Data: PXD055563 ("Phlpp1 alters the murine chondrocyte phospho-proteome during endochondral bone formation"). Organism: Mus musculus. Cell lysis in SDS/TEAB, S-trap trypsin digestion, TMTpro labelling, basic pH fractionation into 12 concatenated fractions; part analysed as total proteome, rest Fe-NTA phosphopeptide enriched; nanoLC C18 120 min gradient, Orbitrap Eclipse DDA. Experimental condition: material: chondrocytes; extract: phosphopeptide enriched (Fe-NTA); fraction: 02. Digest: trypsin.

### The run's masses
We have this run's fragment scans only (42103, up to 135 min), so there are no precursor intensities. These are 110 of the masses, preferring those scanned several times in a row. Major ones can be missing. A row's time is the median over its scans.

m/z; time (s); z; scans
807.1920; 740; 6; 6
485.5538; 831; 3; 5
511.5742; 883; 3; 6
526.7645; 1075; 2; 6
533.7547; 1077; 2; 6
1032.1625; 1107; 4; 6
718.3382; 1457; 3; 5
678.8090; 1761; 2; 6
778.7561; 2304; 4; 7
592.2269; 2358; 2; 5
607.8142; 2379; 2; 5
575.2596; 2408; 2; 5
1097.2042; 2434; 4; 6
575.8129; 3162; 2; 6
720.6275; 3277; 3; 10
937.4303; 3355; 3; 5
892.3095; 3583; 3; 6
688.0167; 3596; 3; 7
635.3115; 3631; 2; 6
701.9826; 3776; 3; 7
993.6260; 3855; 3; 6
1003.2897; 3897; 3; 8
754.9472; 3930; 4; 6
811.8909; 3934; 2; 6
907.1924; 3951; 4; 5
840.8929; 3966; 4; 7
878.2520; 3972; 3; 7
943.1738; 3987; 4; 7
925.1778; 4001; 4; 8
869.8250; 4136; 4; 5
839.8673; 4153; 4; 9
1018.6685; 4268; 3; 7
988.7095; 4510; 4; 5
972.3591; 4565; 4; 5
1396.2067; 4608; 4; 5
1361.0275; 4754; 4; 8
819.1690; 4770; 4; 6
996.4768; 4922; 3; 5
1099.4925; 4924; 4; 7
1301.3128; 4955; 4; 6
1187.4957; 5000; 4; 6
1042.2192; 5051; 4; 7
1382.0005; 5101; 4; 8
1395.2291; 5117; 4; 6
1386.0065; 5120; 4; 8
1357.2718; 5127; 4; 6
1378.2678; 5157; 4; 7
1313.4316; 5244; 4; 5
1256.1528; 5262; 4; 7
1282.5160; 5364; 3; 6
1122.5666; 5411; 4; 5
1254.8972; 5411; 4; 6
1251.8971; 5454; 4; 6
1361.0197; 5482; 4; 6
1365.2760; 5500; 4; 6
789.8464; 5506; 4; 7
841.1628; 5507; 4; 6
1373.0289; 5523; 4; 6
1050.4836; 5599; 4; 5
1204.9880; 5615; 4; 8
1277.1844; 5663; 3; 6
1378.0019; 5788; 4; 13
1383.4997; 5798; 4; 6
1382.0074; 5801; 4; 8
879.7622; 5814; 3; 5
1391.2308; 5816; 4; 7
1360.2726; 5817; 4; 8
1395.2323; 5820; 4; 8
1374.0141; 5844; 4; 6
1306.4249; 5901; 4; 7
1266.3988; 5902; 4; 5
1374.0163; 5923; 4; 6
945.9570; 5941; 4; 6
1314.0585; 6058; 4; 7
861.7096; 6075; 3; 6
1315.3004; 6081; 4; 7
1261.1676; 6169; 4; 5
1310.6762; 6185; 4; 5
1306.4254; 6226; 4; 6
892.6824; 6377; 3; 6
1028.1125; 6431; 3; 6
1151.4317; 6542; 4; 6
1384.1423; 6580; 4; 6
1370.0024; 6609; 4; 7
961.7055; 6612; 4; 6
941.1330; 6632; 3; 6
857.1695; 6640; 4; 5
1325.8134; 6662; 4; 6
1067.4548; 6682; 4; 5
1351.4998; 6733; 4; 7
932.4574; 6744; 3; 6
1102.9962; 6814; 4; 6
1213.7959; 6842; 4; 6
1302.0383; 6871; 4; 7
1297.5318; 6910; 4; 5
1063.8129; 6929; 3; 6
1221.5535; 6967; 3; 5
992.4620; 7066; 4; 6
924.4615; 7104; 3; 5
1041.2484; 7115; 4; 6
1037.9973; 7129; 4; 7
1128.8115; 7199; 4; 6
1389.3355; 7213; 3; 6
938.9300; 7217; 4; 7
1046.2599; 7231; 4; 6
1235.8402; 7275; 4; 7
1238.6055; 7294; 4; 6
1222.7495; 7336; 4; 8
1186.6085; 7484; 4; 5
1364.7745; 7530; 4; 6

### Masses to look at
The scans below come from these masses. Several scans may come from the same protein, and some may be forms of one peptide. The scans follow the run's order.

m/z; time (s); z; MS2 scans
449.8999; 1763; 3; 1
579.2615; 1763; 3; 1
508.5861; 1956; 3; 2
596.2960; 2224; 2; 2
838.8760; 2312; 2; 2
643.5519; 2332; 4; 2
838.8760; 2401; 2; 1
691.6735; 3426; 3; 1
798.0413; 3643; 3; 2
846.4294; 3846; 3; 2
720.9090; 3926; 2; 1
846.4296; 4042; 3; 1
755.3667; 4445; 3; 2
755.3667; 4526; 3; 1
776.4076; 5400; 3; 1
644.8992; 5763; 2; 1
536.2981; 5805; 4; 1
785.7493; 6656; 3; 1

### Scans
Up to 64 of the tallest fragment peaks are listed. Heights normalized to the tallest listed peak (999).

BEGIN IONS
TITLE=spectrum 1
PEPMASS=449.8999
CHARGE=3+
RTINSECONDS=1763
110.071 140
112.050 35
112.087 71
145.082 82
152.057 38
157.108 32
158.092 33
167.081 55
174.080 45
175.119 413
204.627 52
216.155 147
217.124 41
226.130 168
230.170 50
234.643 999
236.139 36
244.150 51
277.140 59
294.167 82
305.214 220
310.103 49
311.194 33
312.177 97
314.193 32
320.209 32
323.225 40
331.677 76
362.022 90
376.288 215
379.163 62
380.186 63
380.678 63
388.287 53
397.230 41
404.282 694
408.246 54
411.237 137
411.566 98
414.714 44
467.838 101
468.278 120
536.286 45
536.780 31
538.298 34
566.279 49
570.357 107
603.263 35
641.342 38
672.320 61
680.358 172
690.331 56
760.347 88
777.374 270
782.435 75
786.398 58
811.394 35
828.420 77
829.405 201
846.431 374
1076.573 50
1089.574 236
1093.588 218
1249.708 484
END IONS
Proposed sequence: [TMTpro]-VPS[Phospho]PDHRR (0.98)
Fragment ions:
110.071 → imm. H
112.087 → imm. R-NH3
157.108 → y_1-H2O
158.092 → y_1-NH3
175.119 → y_1
226.130 → y_3-NH3++
234.643 → y_3++
294.167 → int. HR
305.214 → cleaved tag
314.193 → y_2-NH3
331.677 → y_5-H2O++
376.288 → a_1
404.282 → b_1
468.278 → y_3
538.298 → b_7-H3PO4++
566.279 → y_4-NH3
570.357 → b_3-H3PO4
680.358 → y_5
782.435 → b_5-H3PO4
846.431 → y_7-H3PO4

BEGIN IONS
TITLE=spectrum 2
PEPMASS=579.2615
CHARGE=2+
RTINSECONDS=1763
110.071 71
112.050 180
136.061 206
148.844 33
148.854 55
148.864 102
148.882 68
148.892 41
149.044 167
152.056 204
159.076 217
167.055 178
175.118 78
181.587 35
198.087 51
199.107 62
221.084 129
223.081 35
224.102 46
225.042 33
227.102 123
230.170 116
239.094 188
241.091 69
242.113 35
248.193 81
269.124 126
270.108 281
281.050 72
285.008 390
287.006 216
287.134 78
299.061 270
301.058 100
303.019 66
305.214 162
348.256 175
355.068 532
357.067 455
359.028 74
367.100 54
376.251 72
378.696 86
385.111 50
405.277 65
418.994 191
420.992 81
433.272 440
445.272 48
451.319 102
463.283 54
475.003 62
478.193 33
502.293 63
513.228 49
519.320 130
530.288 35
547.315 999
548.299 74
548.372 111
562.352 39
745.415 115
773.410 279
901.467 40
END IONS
Proposed sequence: [TMTpro]-QNPEQS[Phospho]A (0.95)
Fragment ions:
159.076 → y_2-H3PO4
287.134 → y_3-H3PO4
305.214 → cleaved tag
367.100 → y_3-H2O
385.111 → y_3
405.277 → a_1
433.272 → b_1
513.228 → y_5-H3PO4
519.320 → a_2
530.288 → b_2-NH3
547.315 → b_2
745.415 → a_4
773.410 → b_4
901.467 → b_5

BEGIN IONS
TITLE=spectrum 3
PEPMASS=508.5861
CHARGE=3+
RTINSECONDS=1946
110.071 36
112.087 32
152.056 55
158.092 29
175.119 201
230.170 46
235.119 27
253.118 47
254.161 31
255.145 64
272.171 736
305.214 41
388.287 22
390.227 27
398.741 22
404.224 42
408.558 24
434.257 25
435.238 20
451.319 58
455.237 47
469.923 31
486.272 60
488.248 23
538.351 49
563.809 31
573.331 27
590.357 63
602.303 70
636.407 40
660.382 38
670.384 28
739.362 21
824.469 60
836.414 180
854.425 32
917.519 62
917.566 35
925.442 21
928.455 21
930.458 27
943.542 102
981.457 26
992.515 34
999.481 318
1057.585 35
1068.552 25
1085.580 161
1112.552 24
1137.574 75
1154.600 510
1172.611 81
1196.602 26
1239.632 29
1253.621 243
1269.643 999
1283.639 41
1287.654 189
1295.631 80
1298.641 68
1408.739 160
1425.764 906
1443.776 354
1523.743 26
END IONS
Proposed sequence: [TMTpro]-ERPHFNS[Phospho]PR (0.99)
Fragment ions:
110.071 → imm. H
112.087 → imm. R-NH3
158.092 → y_1-NH3
175.119 → y_1
254.161 → y_2-H2O
255.145 → y_2-NH3
272.171 → y_2
305.214 → cleaved tag
404.224 → b_4-NH3++
434.257 → b_1
455.237 → y_4-H3PO4
486.272 → b_5++
573.331 → b_2-NH3
590.357 → b_2
602.303 → y_5-H3PO4
670.384 → b_3-NH3
739.362 → y_6-H3PO4
824.469 → b_4
836.414 → y_7-H3PO4
992.515 → y_8-H3PO4
1057.585 → a_6
1068.552 → b_6-NH3
1085.580 → b_6
1154.600 → b_7-H3PO4
1523.743 → p

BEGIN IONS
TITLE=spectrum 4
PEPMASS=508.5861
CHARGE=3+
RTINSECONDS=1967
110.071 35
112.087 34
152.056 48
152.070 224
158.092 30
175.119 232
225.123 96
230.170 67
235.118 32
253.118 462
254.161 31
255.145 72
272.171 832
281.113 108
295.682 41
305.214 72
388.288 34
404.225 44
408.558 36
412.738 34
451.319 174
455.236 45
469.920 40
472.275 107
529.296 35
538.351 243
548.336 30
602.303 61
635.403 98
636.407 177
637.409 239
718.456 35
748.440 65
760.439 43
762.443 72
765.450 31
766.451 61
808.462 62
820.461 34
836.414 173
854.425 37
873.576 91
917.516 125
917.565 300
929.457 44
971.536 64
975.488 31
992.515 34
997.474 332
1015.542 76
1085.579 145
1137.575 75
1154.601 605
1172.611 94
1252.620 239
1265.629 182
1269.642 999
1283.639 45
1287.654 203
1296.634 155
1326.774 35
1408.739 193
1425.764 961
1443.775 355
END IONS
The same precursor as scan 3 and at about the same time. Shared peaks include scan 3's b_6, y_1 and y_2.
Proposed sequence: [TMTpro]-ERPHFNS[Phospho]PR (0.99)
Fragment ions:
110.071 → imm. H
112.087 → imm. R-NH3
158.092 → y_1-NH3
175.119 → y_1
254.161 → y_2-H2O
255.145 → y_2-NH3
272.171 → y_2
295.682 → b_2++
305.214 → cleaved tag
404.225 → b_4-NH3++
412.738 → b_4++
455.236 → y_4-H3PO4
602.303 → y_5-H3PO4
836.414 → y_7-H3PO4
971.536 → b_5
992.515 → y_8-H3PO4
1085.579 → b_6
1154.601 → b_7-H3PO4

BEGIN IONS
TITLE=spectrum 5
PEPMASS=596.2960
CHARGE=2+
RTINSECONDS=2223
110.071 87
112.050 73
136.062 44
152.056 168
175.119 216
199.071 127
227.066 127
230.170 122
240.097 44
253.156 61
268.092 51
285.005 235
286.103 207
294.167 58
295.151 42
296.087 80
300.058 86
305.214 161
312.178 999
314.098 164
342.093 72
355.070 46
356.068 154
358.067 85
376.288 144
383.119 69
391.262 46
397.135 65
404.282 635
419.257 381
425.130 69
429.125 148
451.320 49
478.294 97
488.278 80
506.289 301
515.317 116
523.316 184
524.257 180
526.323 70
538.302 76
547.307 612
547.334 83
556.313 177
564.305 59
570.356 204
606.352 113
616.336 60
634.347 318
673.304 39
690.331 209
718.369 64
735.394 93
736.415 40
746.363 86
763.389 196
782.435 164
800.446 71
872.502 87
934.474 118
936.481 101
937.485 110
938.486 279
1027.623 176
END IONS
Against scan 1, the neutral mass is about 156.10 Da lighter. Shared peaks include that scan's b_1 and y_1. Moved by the same mass: scan 1's y_3 to 312.178 (y_2 here), y_5 to 524.257 (y_4 here).
Proposed sequence: [TMTpro]-VPS[Phospho]PDHR (0.99)
Fragment ions:
110.071 → imm. H
175.119 → y_1
294.167 → y_2-H2O
295.151 → y_2-NH3
305.214 → cleaved tag
312.178 → y_2
376.288 → a_1
404.282 → b_1
524.257 → y_4
547.307 → p-H3PO4++
570.356 → b_3-H3PO4
690.331 → y_6-H3PO4
782.435 → b_5-H3PO4

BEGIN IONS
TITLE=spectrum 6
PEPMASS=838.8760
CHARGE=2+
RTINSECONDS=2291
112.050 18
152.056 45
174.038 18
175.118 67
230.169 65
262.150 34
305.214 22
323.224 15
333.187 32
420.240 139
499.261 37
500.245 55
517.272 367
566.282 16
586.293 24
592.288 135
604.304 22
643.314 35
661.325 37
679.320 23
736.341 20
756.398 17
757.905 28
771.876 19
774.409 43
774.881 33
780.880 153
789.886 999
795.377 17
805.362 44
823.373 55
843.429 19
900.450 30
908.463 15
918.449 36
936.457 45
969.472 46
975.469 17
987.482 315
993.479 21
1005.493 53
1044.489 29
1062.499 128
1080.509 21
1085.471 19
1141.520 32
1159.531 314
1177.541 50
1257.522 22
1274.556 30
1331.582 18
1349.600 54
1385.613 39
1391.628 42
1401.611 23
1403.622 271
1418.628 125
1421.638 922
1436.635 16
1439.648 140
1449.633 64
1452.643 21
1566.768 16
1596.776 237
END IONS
Proposed sequence: [TMTpro]-DGDSGSLGS[Phospho]PSASR (0.95)
Fragment ions:
175.118 → y_1
262.150 → y_2
305.214 → cleaved tag
333.187 → y_3
420.240 → b_1
499.261 → y_5-H2O
500.245 → y_5-NH3
517.272 → y_5
586.293 → y_6-H3PO4
592.288 → b_3
643.314 → y_7-H3PO4
679.320 → b_4
736.341 → b_5
756.398 → y_8-H3PO4
789.886 → p-H3PO4++
795.377 → a_6
805.362 → b_6-H2O
823.373 → b_6
843.429 → y_9-H3PO4
900.450 → y_10-H3PO4
908.463 → a_7
918.449 → b_7-H2O
936.457 → b_7
975.469 → b_8-H2O
987.482 → y_11-H3PO4
993.479 → b_8
1062.499 → b_9-H3PO4
1159.531 → y_13-H3PO4
1257.522 → b_10

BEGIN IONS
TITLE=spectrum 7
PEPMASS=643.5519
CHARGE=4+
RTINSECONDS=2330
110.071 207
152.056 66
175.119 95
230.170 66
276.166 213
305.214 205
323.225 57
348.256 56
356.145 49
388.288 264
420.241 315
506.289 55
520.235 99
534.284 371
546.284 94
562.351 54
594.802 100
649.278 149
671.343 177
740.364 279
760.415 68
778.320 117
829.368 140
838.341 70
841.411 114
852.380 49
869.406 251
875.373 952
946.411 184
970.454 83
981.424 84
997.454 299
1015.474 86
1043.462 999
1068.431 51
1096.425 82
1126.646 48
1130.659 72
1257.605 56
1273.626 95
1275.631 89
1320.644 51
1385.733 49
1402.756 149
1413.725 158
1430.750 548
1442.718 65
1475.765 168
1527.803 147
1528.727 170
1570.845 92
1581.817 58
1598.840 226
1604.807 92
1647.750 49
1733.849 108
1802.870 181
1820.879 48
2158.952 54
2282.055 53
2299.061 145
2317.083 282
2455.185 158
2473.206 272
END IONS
Proposed sequence: [TMTpro]-SC[Carbamidomethyl]STFEQWFNAPFAMTGER selected as M+1 (0.35)
Fragment ions:
175.119 → y_1
305.214 → cleaved tag
740.364 → b_4
869.406 → b_5-H2O

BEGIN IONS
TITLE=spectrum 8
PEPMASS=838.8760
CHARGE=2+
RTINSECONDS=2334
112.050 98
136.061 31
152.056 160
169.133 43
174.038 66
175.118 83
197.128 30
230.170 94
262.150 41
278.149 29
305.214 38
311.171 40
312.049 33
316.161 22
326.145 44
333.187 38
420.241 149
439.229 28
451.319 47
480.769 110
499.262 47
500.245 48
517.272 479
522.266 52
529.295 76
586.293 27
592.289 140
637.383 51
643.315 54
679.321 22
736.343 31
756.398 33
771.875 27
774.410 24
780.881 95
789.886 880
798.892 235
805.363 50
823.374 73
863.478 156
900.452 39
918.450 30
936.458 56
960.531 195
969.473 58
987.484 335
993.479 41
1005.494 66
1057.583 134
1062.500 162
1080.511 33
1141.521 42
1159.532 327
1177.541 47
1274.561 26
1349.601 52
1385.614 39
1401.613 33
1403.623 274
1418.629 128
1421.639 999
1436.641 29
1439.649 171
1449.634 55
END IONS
Same precursor as scan 6. Shared peaks include scan 6's b_5, b_6, b_7, b_8, y_1, y_2, y_3 and y_5.
Proposed sequence: [TMTpro]-DGDSGSLGS[Phospho]PSASR (0.98)
Fragment ions:
175.118 → y_1
262.150 → y_2
305.214 → cleaved tag
316.161 → y_3-NH3
333.187 → y_3
420.241 → b_1
499.262 → y_5-H2O
500.245 → y_5-NH3
517.272 → y_5
586.293 → y_6-H3PO4
592.289 → b_3
643.315 → y_7-H3PO4
679.321 → b_4
736.343 → b_5
756.398 → y_8-H3PO4
789.886 → p-H3PO4++
805.363 → b_6-H2O
823.374 → b_6
900.452 → y_10-H3PO4
918.450 → b_7-H2O
936.458 → b_7
987.484 → y_11-H3PO4
993.479 → b_8
1062.500 → b_9-H3PO4

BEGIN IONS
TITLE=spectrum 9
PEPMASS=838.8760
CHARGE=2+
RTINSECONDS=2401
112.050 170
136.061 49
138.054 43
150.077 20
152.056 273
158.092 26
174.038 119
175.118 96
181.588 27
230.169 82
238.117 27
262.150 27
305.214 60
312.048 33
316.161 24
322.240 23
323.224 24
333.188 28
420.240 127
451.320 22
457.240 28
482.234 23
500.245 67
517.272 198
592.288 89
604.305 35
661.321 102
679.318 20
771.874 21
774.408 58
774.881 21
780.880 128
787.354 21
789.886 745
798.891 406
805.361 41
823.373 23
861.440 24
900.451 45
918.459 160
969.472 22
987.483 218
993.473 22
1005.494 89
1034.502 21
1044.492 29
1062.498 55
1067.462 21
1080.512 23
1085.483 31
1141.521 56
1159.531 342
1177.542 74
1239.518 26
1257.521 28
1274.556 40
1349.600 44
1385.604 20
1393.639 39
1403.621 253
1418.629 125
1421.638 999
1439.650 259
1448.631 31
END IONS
Same precursor as scan 6, but 2 min later. A modification may sit on another residue here, which would move the fragments between the two sites. The peaks in common include scan 6's b_1, b_3, b_10, y_1, y_2, y_3 and y_5.
Proposed sequence: [TMTpro]-DGDS[Phospho]GSLGSPSASR (0.75); [TMTpro]-DGDSGS[Phospho]LGSPSASR (0.20)
The peaks do not settle the modification site.
Fragment ions for the leading candidate:
158.092 → y_1-NH3
175.118 → y_1
262.150 → y_2
305.214 → cleaved tag
316.161 → y_3-NH3
333.188 → y_3
420.240 → b_1
500.245 → y_5-NH3
517.272 → y_5
592.288 → b_3
604.305 → y_6
661.321 → y_7
774.408 → y_8
789.886 → p-H3PO4++
805.361 → b_6-H3PO4
861.440 → y_9
900.451 → y_10-H2O
918.459 → y_10
987.483 → y_11-H3PO4
1062.498 → b_9-H3PO4
1159.531 → y_13-H3PO4
1239.518 → b_10-H2O
1257.521 → b_10

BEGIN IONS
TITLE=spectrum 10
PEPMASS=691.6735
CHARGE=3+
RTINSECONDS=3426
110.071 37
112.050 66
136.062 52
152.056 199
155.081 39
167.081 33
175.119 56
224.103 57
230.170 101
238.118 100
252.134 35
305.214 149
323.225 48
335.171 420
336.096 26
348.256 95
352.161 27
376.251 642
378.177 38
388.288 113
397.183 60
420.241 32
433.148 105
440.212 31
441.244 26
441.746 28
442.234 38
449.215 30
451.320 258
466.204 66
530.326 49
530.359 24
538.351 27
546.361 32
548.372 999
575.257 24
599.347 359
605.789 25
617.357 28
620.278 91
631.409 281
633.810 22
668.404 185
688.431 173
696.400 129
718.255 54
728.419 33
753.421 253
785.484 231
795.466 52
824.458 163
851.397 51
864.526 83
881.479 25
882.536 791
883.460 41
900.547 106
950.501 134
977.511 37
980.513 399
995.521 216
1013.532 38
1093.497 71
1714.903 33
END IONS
Proposed sequence: [TMTpro]-APGS[Phospho]PGAGNPPGT[Phospho]PK[TMTpro] (0.99)
Fragment ions:
155.081 → int. PG
252.134 → int. PPG
305.214 → cleaved tag
336.096 → int. PGT[Phospho]
348.256 → a_1
376.251 → b_1
397.183 → int. PGAGN
433.148 → int. PPGT[Phospho]
442.234 → y_5++
451.320 → y_1
530.326 → b_3
530.359 → y_2-H2O
548.372 → y_2
599.347 → b_4-H3PO4
631.409 → y_3-H3PO4
688.431 → y_4-H3PO4
696.400 → b_5-H3PO4
753.421 → b_6-H3PO4
785.484 → y_5-H3PO4
824.458 → b_7-H3PO4
851.397 → b_6
881.479 → b_8-H3PO4
882.536 → y_6-H3PO4
883.460 → y_5
980.513 → y_6
995.521 → b_9-H3PO4
1093.497 → b_9

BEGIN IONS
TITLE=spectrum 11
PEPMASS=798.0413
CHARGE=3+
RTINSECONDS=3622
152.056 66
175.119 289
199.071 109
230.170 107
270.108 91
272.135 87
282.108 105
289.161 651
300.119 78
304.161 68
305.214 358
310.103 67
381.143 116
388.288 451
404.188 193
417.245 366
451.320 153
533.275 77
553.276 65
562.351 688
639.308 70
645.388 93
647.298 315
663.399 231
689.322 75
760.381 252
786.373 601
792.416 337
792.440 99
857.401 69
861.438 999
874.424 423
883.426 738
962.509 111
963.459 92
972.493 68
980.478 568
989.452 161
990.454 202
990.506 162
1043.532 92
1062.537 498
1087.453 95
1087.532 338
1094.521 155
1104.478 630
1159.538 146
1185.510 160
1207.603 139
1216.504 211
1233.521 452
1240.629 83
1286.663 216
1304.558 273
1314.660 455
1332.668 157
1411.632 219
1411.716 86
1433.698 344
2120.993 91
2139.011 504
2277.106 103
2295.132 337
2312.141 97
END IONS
Proposed sequence: [TMTpro]-SREDS[Phospho]PELNPPPGIDDNR (0.99)
Fragment ions:
175.119 → y_1
272.135 → y_2-NH3
289.161 → y_2
305.214 → cleaved tag
404.188 → y_3
689.322 → y_6
786.373 → y_7
792.416 → b_4
861.438 → b_5-H3PO4
883.426 → y_8
963.459 → y_9-NH3
980.478 → y_9
1087.532 → b_7-H3PO4
1094.521 → y_10
1185.510 → b_7
1207.603 → y_11
1314.660 → b_9-H3PO4
1411.716 → b_10-H3PO4
1433.698 → y_13

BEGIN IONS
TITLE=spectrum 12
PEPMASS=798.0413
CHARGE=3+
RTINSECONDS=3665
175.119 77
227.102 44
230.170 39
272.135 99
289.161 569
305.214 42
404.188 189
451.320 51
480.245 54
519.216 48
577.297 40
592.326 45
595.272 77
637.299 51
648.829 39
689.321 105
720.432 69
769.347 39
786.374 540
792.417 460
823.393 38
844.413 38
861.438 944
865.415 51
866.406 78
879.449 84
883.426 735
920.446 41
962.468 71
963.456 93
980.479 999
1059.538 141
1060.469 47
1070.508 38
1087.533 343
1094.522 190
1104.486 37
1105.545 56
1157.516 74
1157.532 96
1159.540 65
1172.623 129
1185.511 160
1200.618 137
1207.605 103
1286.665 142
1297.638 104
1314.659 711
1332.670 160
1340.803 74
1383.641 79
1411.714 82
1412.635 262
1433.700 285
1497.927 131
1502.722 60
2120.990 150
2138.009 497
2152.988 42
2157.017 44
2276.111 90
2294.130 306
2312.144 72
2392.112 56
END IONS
Same precursor as scan 11. Shared peaks include that scan's y_3, y_6, y_7, y_8, y_9, y_10, y_11 and y_13.
Proposed sequence: [TMTpro]-SREDS[Phospho]PELNPPPGIDDNR (0.99)
Fragment ions:
175.119 → y_1
227.102 → int. PE
272.135 → y_2-NH3
289.161 → y_2
305.214 → cleaved tag
404.188 → y_3
480.245 → int. PPGID
519.216 → y_4
577.297 → int. PPPGID
595.272 → int. PPGIDD
689.321 → y_6
769.347 → y_7-NH3
786.374 → y_7
792.417 → b_4
861.438 → b_5-H3PO4
865.415 → y_8-H2O
866.406 → y_8-NH3
883.426 → y_8
962.468 → y_9-H2O
963.456 → y_9-NH3
980.479 → y_9
1087.533 → b_7-H3PO4
1094.522 → y_10
1157.516 → a_7
1185.511 → b_7
1200.618 → b_8-H3PO4
1207.605 → y_11
1314.659 → b_9-H3PO4
1411.714 → b_10-H3PO4
1412.635 → b_9
1433.700 → y_13
1502.722 → y_14-H3PO4
2392.112 → p

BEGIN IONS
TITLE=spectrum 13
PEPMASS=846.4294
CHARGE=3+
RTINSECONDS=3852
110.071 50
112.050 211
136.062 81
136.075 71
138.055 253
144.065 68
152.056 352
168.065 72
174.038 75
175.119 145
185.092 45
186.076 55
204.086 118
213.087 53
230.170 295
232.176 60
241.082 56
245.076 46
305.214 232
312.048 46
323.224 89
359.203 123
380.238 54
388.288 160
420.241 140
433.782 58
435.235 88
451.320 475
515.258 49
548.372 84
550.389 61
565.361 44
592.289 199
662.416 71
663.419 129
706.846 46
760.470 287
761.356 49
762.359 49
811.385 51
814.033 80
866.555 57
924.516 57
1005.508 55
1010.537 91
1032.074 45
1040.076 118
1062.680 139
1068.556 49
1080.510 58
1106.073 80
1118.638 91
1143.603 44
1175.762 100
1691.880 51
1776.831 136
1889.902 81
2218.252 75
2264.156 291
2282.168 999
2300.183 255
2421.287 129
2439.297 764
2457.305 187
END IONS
Proposed sequence: [TMTpro]-DGDSGSLGSPSASRES[Phospho]LVK[TMTpro] (0.35); [TMTpro]-DGDSGSLGSPSAS[Phospho]RESLVK[TMTpro] (0.20); [TMTpro]-DGDSGSLGSPS[Phospho]ASRESLVK[TMTpro] (0.15); [TMTpro]-DGDS[Phospho]GSLGSPSASRESLVK[TMTpro] (0.10)
The peaks do not settle the modification site.
Fragment ions for the leading candidate:
305.214 → cleaved tag
420.241 → b_1
451.320 → y_1
550.389 → y_2
592.289 → b_3
924.516 → y_16-H3PO4++
1010.537 → y_18-H3PO4++
1080.510 → b_9
1776.831 → b_16-H3PO4
1889.902 → b_17-H3PO4

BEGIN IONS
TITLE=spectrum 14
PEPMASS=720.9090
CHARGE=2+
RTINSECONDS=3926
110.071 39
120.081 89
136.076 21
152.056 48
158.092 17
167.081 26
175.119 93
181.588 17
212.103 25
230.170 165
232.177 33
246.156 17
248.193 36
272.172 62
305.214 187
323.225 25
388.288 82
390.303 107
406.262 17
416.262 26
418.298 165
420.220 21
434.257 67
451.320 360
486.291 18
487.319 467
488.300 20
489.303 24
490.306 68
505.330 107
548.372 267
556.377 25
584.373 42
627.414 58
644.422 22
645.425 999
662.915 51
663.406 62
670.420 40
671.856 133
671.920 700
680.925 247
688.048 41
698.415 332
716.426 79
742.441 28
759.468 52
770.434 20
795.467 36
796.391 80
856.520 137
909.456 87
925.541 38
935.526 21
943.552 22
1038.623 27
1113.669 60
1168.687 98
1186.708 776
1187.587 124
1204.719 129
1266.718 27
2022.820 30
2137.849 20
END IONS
Proposed sequence: [TMTpro]-LS[Phospho]PNPPK[TMTpro] (0.99)
Fragment ions:
212.103 → int. PN
305.214 → cleaved tag
390.303 → a_1
418.298 → b_1
451.320 → y_1
487.319 → b_2-H3PO4
548.372 → y_2
584.373 → b_3-H3PO4
627.414 → y_3-H2O
645.425 → y_3
671.920 → p-H3PO4++
698.415 → b_4-H3PO4
742.441 → y_4-NH3
759.468 → y_4
795.467 → b_5-H3PO4
796.391 → b_4
856.520 → y_5
925.541 → y_6-H3PO4

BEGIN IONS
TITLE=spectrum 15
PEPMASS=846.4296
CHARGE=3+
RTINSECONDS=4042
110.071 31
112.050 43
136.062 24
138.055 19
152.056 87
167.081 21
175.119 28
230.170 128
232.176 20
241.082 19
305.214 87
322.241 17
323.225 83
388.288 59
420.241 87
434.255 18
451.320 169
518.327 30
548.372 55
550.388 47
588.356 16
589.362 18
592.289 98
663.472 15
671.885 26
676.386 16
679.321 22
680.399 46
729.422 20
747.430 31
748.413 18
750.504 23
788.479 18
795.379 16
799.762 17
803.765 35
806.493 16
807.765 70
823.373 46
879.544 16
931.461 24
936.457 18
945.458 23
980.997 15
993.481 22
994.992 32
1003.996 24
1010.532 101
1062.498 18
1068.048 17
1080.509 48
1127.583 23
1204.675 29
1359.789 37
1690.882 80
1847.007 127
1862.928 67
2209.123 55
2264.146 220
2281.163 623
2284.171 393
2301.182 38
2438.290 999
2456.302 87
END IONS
Compared with scan 6, this peptide measures about 860.53 Da heavier. Recurring here: that scan's b_1, b_3, b_4, b_6, b_7 and b_8.
Proposed sequence: [TMTpro]-DGDSGSLGSPSAS[Phospho]RESLVK[TMTpro] (0.90); [TMTpro]-DGDSGSLGSPS[Phospho]ASRESLVK[TMTpro] (0.10)
The peaks do not settle the modification site.
Fragment ions for the leading candidate:
305.214 → cleaved tag
420.241 → b_1
451.320 → y_1
518.327 → y_6++
550.388 → y_2
588.356 → y_8-H3PO4++
592.289 → b_3
663.472 → y_3
679.321 → b_4
680.399 → y_10-H3PO4++
750.504 → y_4
795.379 → a_6
823.373 → b_6
879.544 → y_5
936.457 → b_7
945.458 → b_17-H3PO4++
993.481 → b_8
994.992 → b_18-H3PO4++
1010.532 → y_18-H3PO4++
1062.498 → b_9-H2O
1080.509 → b_9
1359.789 → y_10-H3PO4

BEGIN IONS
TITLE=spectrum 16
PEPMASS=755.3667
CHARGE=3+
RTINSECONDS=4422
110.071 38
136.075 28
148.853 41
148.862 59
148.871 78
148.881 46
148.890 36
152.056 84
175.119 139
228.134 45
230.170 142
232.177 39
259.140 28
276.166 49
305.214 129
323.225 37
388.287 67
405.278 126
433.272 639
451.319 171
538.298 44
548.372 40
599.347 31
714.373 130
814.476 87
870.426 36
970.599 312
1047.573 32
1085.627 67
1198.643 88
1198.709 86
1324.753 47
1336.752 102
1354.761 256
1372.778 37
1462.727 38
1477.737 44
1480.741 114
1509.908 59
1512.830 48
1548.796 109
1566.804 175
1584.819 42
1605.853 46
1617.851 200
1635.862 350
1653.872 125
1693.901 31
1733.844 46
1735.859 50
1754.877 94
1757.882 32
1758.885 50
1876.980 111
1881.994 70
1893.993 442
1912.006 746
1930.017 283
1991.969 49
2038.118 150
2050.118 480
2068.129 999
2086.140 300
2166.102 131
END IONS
Proposed sequence: [TMTpro]-QPS[Phospho]DSS[Phospho]IDK[TMTpro]YVTR (0.60); [TMTpro]-QPS[Phospho]DS[Phospho]SIDK[TMTpro]YVTR (0.40)
The peaks do not settle the modification site.
Fragment ions for the leading candidate:
136.075 → imm. Y
175.119 → y_1
259.140 → y_2-NH3
276.166 → y_2
305.214 → cleaved tag
405.278 → a_1
433.272 → b_1
538.298 → y_4
599.347 → b_3-H3PO4
714.373 → b_4-H3PO4
970.599 → y_5
1085.627 → y_6
1198.709 → y_7
1354.761 → y_9-H3PO4
1733.844 → y_12-H3PO4

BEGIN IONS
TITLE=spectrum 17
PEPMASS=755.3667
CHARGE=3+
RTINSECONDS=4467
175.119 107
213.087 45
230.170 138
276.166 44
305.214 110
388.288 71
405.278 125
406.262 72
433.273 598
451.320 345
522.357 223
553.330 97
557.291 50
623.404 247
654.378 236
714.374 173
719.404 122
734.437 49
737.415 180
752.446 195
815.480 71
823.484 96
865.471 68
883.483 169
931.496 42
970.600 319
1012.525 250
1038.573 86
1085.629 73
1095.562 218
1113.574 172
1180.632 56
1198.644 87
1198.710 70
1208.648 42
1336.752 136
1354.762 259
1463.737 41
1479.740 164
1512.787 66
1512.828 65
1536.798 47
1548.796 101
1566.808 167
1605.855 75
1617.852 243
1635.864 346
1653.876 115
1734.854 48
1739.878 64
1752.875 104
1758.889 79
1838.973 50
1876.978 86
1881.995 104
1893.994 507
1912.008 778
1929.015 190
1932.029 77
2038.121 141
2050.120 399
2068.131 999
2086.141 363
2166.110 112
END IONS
Proposed sequence: [TMTpro]-QPS[Phospho]DSS[Phospho]IDK[TMTpro]YVTR (0.55); [TMTpro]-QPS[Phospho]DS[Phospho]SIDK[TMTpro]YVTR (0.40)
The peaks do not settle the modification site.
Fragment ions for the leading candidate:
175.119 → y_1
276.166 → y_2
305.214 → cleaved tag
405.278 → a_1
433.273 → b_1
714.374 → b_4-H3PO4
970.600 → y_5
1085.629 → y_6
1198.710 → y_7
1354.762 → y_9-H3PO4
Likely co-fragmented peptide: [TMTpro]-TFTTQETITNAETAK[TMTpro], 3+, precursor 755.41. Ions: y_1 451.320, y_2 522.357, b_2 553.330, y_3 623.404, b_3 654.378, y_4 752.446, y_5 823.484, b_5 883.483, b_6 1012.525, y_7 1038.573, b_7 1113.574, b_11 1512.787

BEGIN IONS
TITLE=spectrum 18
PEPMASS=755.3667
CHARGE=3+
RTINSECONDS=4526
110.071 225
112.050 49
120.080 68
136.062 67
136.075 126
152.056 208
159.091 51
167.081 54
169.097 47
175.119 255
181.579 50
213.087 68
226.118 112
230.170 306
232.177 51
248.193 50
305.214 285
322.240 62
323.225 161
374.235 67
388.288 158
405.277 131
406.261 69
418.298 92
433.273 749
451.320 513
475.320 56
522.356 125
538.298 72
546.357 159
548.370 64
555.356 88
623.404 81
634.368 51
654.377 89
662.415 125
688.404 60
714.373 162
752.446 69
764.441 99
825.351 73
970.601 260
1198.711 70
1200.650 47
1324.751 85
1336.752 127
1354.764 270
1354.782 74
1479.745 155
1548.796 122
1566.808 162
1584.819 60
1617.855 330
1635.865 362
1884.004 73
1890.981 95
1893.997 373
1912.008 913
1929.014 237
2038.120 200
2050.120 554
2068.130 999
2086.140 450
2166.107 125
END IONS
Proposed sequence: [TMTpro]-QPS[Phospho]DSS[Phospho]IDK[TMTpro]YVTR (0.85); [TMTpro]-QPS[Phospho]DS[Phospho]SIDK[TMTpro]YVTR (0.10)
The peaks do not settle the modification site.
Fragment ions for the leading candidate:
136.075 → imm. Y
175.119 → y_1
305.214 → cleaved tag
405.277 → a_1
433.273 → b_1
538.298 → y_4
634.368 → y_8-H3PO4++
714.373 → b_4-H3PO4
970.601 → y_5
1198.711 → y_7
1354.764 → y_9-H3PO4

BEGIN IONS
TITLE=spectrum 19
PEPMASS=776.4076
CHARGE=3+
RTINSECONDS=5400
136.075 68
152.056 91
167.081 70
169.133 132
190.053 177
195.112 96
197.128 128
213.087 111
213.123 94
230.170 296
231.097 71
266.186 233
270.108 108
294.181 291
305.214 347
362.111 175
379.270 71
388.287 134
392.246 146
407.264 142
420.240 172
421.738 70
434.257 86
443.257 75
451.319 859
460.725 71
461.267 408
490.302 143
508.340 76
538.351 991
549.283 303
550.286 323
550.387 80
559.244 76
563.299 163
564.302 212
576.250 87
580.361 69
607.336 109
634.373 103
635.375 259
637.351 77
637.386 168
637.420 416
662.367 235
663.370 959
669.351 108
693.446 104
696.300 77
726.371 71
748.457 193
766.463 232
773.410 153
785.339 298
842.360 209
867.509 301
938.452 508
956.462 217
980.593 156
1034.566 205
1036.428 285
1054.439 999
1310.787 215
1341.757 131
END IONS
Proposed sequence: [TMTpro]-SS[Phospho]PEGPDPPVLTEVSK[TMTpro] (0.98)
Fragment ions:
169.133 → int. PV-CO
195.112 → int. PP
197.128 → int. PV
213.087 → int. PD
231.097 → int. TE
270.108 → int. GPD
294.181 → int. PPV
305.214 → cleaved tag
392.246 → b_1
407.264 → int. PPVL
434.257 → y_5++
451.319 → y_1
461.267 → b_2-H3PO4
538.351 → y_2
559.244 → b_2
637.351 → int. PPVLTE
637.386 → y_9++
637.420 → y_3
748.457 → y_4-H2O
766.463 → y_4
785.339 → b_4
842.360 → b_5
867.509 → y_5
956.462 → b_7-H3PO4
980.593 → y_6
1036.428 → b_7-H2O
1054.439 → b_7

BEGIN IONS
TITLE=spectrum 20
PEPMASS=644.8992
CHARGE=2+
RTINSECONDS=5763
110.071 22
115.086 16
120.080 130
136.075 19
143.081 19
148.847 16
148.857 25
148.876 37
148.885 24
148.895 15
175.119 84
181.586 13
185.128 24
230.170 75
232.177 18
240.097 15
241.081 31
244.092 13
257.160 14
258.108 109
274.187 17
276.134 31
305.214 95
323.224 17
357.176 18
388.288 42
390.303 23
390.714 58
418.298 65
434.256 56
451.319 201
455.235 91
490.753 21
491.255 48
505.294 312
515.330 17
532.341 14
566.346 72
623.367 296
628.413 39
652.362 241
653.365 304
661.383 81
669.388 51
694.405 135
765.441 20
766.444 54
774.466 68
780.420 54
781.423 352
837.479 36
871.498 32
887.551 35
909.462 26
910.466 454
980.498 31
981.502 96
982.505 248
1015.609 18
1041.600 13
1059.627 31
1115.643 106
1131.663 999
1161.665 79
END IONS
Proposed sequence: [TMTpro]-LNEILQVR (0.90)
Fragment ions:
175.119 → y_1
257.160 → y_2-NH3
274.187 → y_2
305.214 → cleaved tag
390.303 → a_1
418.298 → b_1
515.330 → y_4
532.341 → b_2
628.413 → y_5
661.383 → b_3
774.466 → b_4
871.498 → y_7
887.551 → b_5
1015.609 → b_6
Likely co-fragmented peptide: [TMTpro]-EAFQEALAAAGDK[TMTpro], 3+, precursor 643.69. Ions: y_1 451.319, b_2 505.294, y_2 566.346, y_3 623.367, b_3 652.362, y_4 694.405, y_5 765.441, b_4 780.420, b_5 909.462, b_6 980.498

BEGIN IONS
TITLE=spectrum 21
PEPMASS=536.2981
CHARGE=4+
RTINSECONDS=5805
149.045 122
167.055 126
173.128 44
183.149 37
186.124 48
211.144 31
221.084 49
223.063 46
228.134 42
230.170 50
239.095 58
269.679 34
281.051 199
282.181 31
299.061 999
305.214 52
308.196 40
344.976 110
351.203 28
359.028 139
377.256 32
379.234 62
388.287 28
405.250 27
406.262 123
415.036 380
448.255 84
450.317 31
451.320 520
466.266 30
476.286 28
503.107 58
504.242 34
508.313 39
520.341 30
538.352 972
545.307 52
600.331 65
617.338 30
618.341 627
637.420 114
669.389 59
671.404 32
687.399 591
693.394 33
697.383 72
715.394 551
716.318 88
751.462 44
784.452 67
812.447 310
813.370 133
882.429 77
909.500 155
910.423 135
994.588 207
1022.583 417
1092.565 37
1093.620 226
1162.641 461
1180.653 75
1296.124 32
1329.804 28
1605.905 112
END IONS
Proposed sequence: [TMTpro]-TET[Phospho]PPPLASLNVSK[TMTpro] (0.99)
Fragment ions:
183.149 → int. PL-CO
211.144 → int. PL
228.134 → int. LN
269.679 → y_2++
282.181 → int. PLA
305.214 → cleaved tag
308.196 → int. PPL
379.234 → int. PPLA
405.250 → int. PPPL
406.262 → b_1
451.320 → y_1
466.266 → int. PPLAS
476.286 → int. PPPLA
520.341 → y_2-H2O
538.352 → y_2
618.341 → b_3-H3PO4
637.420 → y_3
715.394 → b_4-H3PO4
716.318 → b_3
751.462 → y_4
812.447 → b_5-H3PO4
813.370 → b_4
882.429 → a_5
909.500 → b_6-H3PO4
910.423 → b_5
1022.583 → b_7-H3PO4
1093.620 → b_8-H3PO4
1180.653 → b_9-H3PO4
1329.804 → y_10

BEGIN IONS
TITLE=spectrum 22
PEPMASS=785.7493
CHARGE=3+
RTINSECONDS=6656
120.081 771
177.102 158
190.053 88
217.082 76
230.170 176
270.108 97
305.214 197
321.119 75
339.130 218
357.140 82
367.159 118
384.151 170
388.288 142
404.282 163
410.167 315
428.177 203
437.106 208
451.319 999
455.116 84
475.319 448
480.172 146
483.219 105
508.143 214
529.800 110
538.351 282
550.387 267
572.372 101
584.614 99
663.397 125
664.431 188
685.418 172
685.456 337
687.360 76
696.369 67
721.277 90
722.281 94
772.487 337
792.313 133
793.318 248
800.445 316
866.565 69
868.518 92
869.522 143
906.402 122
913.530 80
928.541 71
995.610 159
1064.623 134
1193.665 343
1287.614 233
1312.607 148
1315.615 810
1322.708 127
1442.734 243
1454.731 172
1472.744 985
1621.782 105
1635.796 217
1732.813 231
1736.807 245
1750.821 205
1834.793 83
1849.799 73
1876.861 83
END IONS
Proposed sequence: [TMTpro]-VAPLSS[Phospho]SLDTSLDFSK[TMTpro] (0.50); [TMTpro]-VAPLSSS[Phospho]LDTSLDFSK[TMTpro] (0.30); [TMTpro]-VAPLSSSLDTS[Phospho]LDFSK[TMTpro] (0.10); [TMTpro]-VAPLSSSLDT[Phospho]SLDFSK[TMTpro] (0.05)
The peaks do not settle the modification site.
Fragment ions for the leading candidate:
120.081 → imm. F
305.214 → cleaved tag
404.282 → b_1
451.319 → y_1
475.319 → b_2
538.351 → y_2
572.372 → b_3
685.418 → y_3
685.456 → b_4
772.487 → b_5
800.445 → y_4
913.530 → y_5
928.541 → b_7-H3PO4

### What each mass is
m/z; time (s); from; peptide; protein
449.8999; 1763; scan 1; [TMTpro]-VPS[Phospho]PDHRR; Prpf38a
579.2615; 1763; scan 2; [TMTpro]-QNPEQS[Phospho]A; Eif3c
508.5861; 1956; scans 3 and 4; [TMTpro]-ERPHFNS[Phospho]PR; Usp42
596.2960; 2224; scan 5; [TMTpro]-VPS[Phospho]PDHR; Prpf38a
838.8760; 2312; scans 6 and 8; [TMTpro]-DGDSGSLGS[Phospho]PSASR; Smpd3
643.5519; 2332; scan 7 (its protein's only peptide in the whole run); [TMTpro]-SC[Carbamidomethyl]STFEQWFNAPFAMTGER selected as M+1 (only a guess); Smarca2, if the peptide is right (rests on one peptide)
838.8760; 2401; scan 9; [TMTpro]-DGDS[Phospho]GSLGSPSASR (site uncertain); Smpd3
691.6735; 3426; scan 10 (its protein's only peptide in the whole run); [TMTpro]-APGS[Phospho]PGAGNPPGT[Phospho]PK[TMTpro]; Znf608 (rests on one peptide)
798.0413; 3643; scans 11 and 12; [TMTpro]-SREDS[Phospho]PELNPPPGIDDNR; Kmt2a
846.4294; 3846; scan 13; [TMTpro]-DGDSGSLGSPSASRES[Phospho]LVK[TMTpro] (only a guess); Smpd3, if the peptide is right
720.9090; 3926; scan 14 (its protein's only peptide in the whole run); [TMTpro]-LS[Phospho]PNPPK[TMTpro]; Smarca2 (rests on one peptide)
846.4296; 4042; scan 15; [TMTpro]-DGDSGSLGSPSAS[Phospho]RESLVK[TMTpro] (site uncertain); Smpd3
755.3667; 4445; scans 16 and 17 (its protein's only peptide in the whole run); [TMTpro]-QPS[Phospho]DSS[Phospho]IDK[TMTpro]YVTR (site uncertain); Htt (rests on one peptide)
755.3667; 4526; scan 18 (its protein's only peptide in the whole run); [TMTpro]-QPS[Phospho]DSS[Phospho]IDK[TMTpro]YVTR (site uncertain); Htt (rests on one peptide)
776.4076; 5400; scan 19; [TMTpro]-SS[Phospho]PEGPDPPVLTEVSK[TMTpro]; Kmt2a
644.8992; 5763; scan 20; [TMTpro]-LNEILQVR; Eif3c
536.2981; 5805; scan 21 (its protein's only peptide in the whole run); [TMTpro]-TET[Phospho]PPPLASLNVSK[TMTpro]; Lsm12 (rests on one peptide)
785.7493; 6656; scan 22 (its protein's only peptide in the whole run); [TMTpro]-VAPLSS[Phospho]SLDTSLDFSK[TMTpro] (site uncertain); Uvrag (rests on one peptide)

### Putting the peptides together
- Scans 1 and 5: 2 peptides of Pre-mRNA-splicing factor 38A (Prpf38a, Q4FK66). These scans cover residues 207-214 of its 312 residues.
- Scans 2 and 20: 2 peptides of Eukaryotic translation initiation factor 3 subunit C (Eif3c, Q8R1B4). These scans cover residues 161-167 and 331-338 of its 911 residues.
- Scans 6, 8, 9 and 15: 2 peptides of Sphingomyelin phosphodiesterase 3 (Smpd3, Q9JJY3). These scans cover residues 284-302 of its 655 residues. Scan 13 may belong here too.
- Scans 11, 12 and 19: 2 peptides of Histone-lysine N-methyltransferase 2A (Kmt2a, P55200). These scans cover residues 1686-1701 and 1856-1873 of its 3966 residues.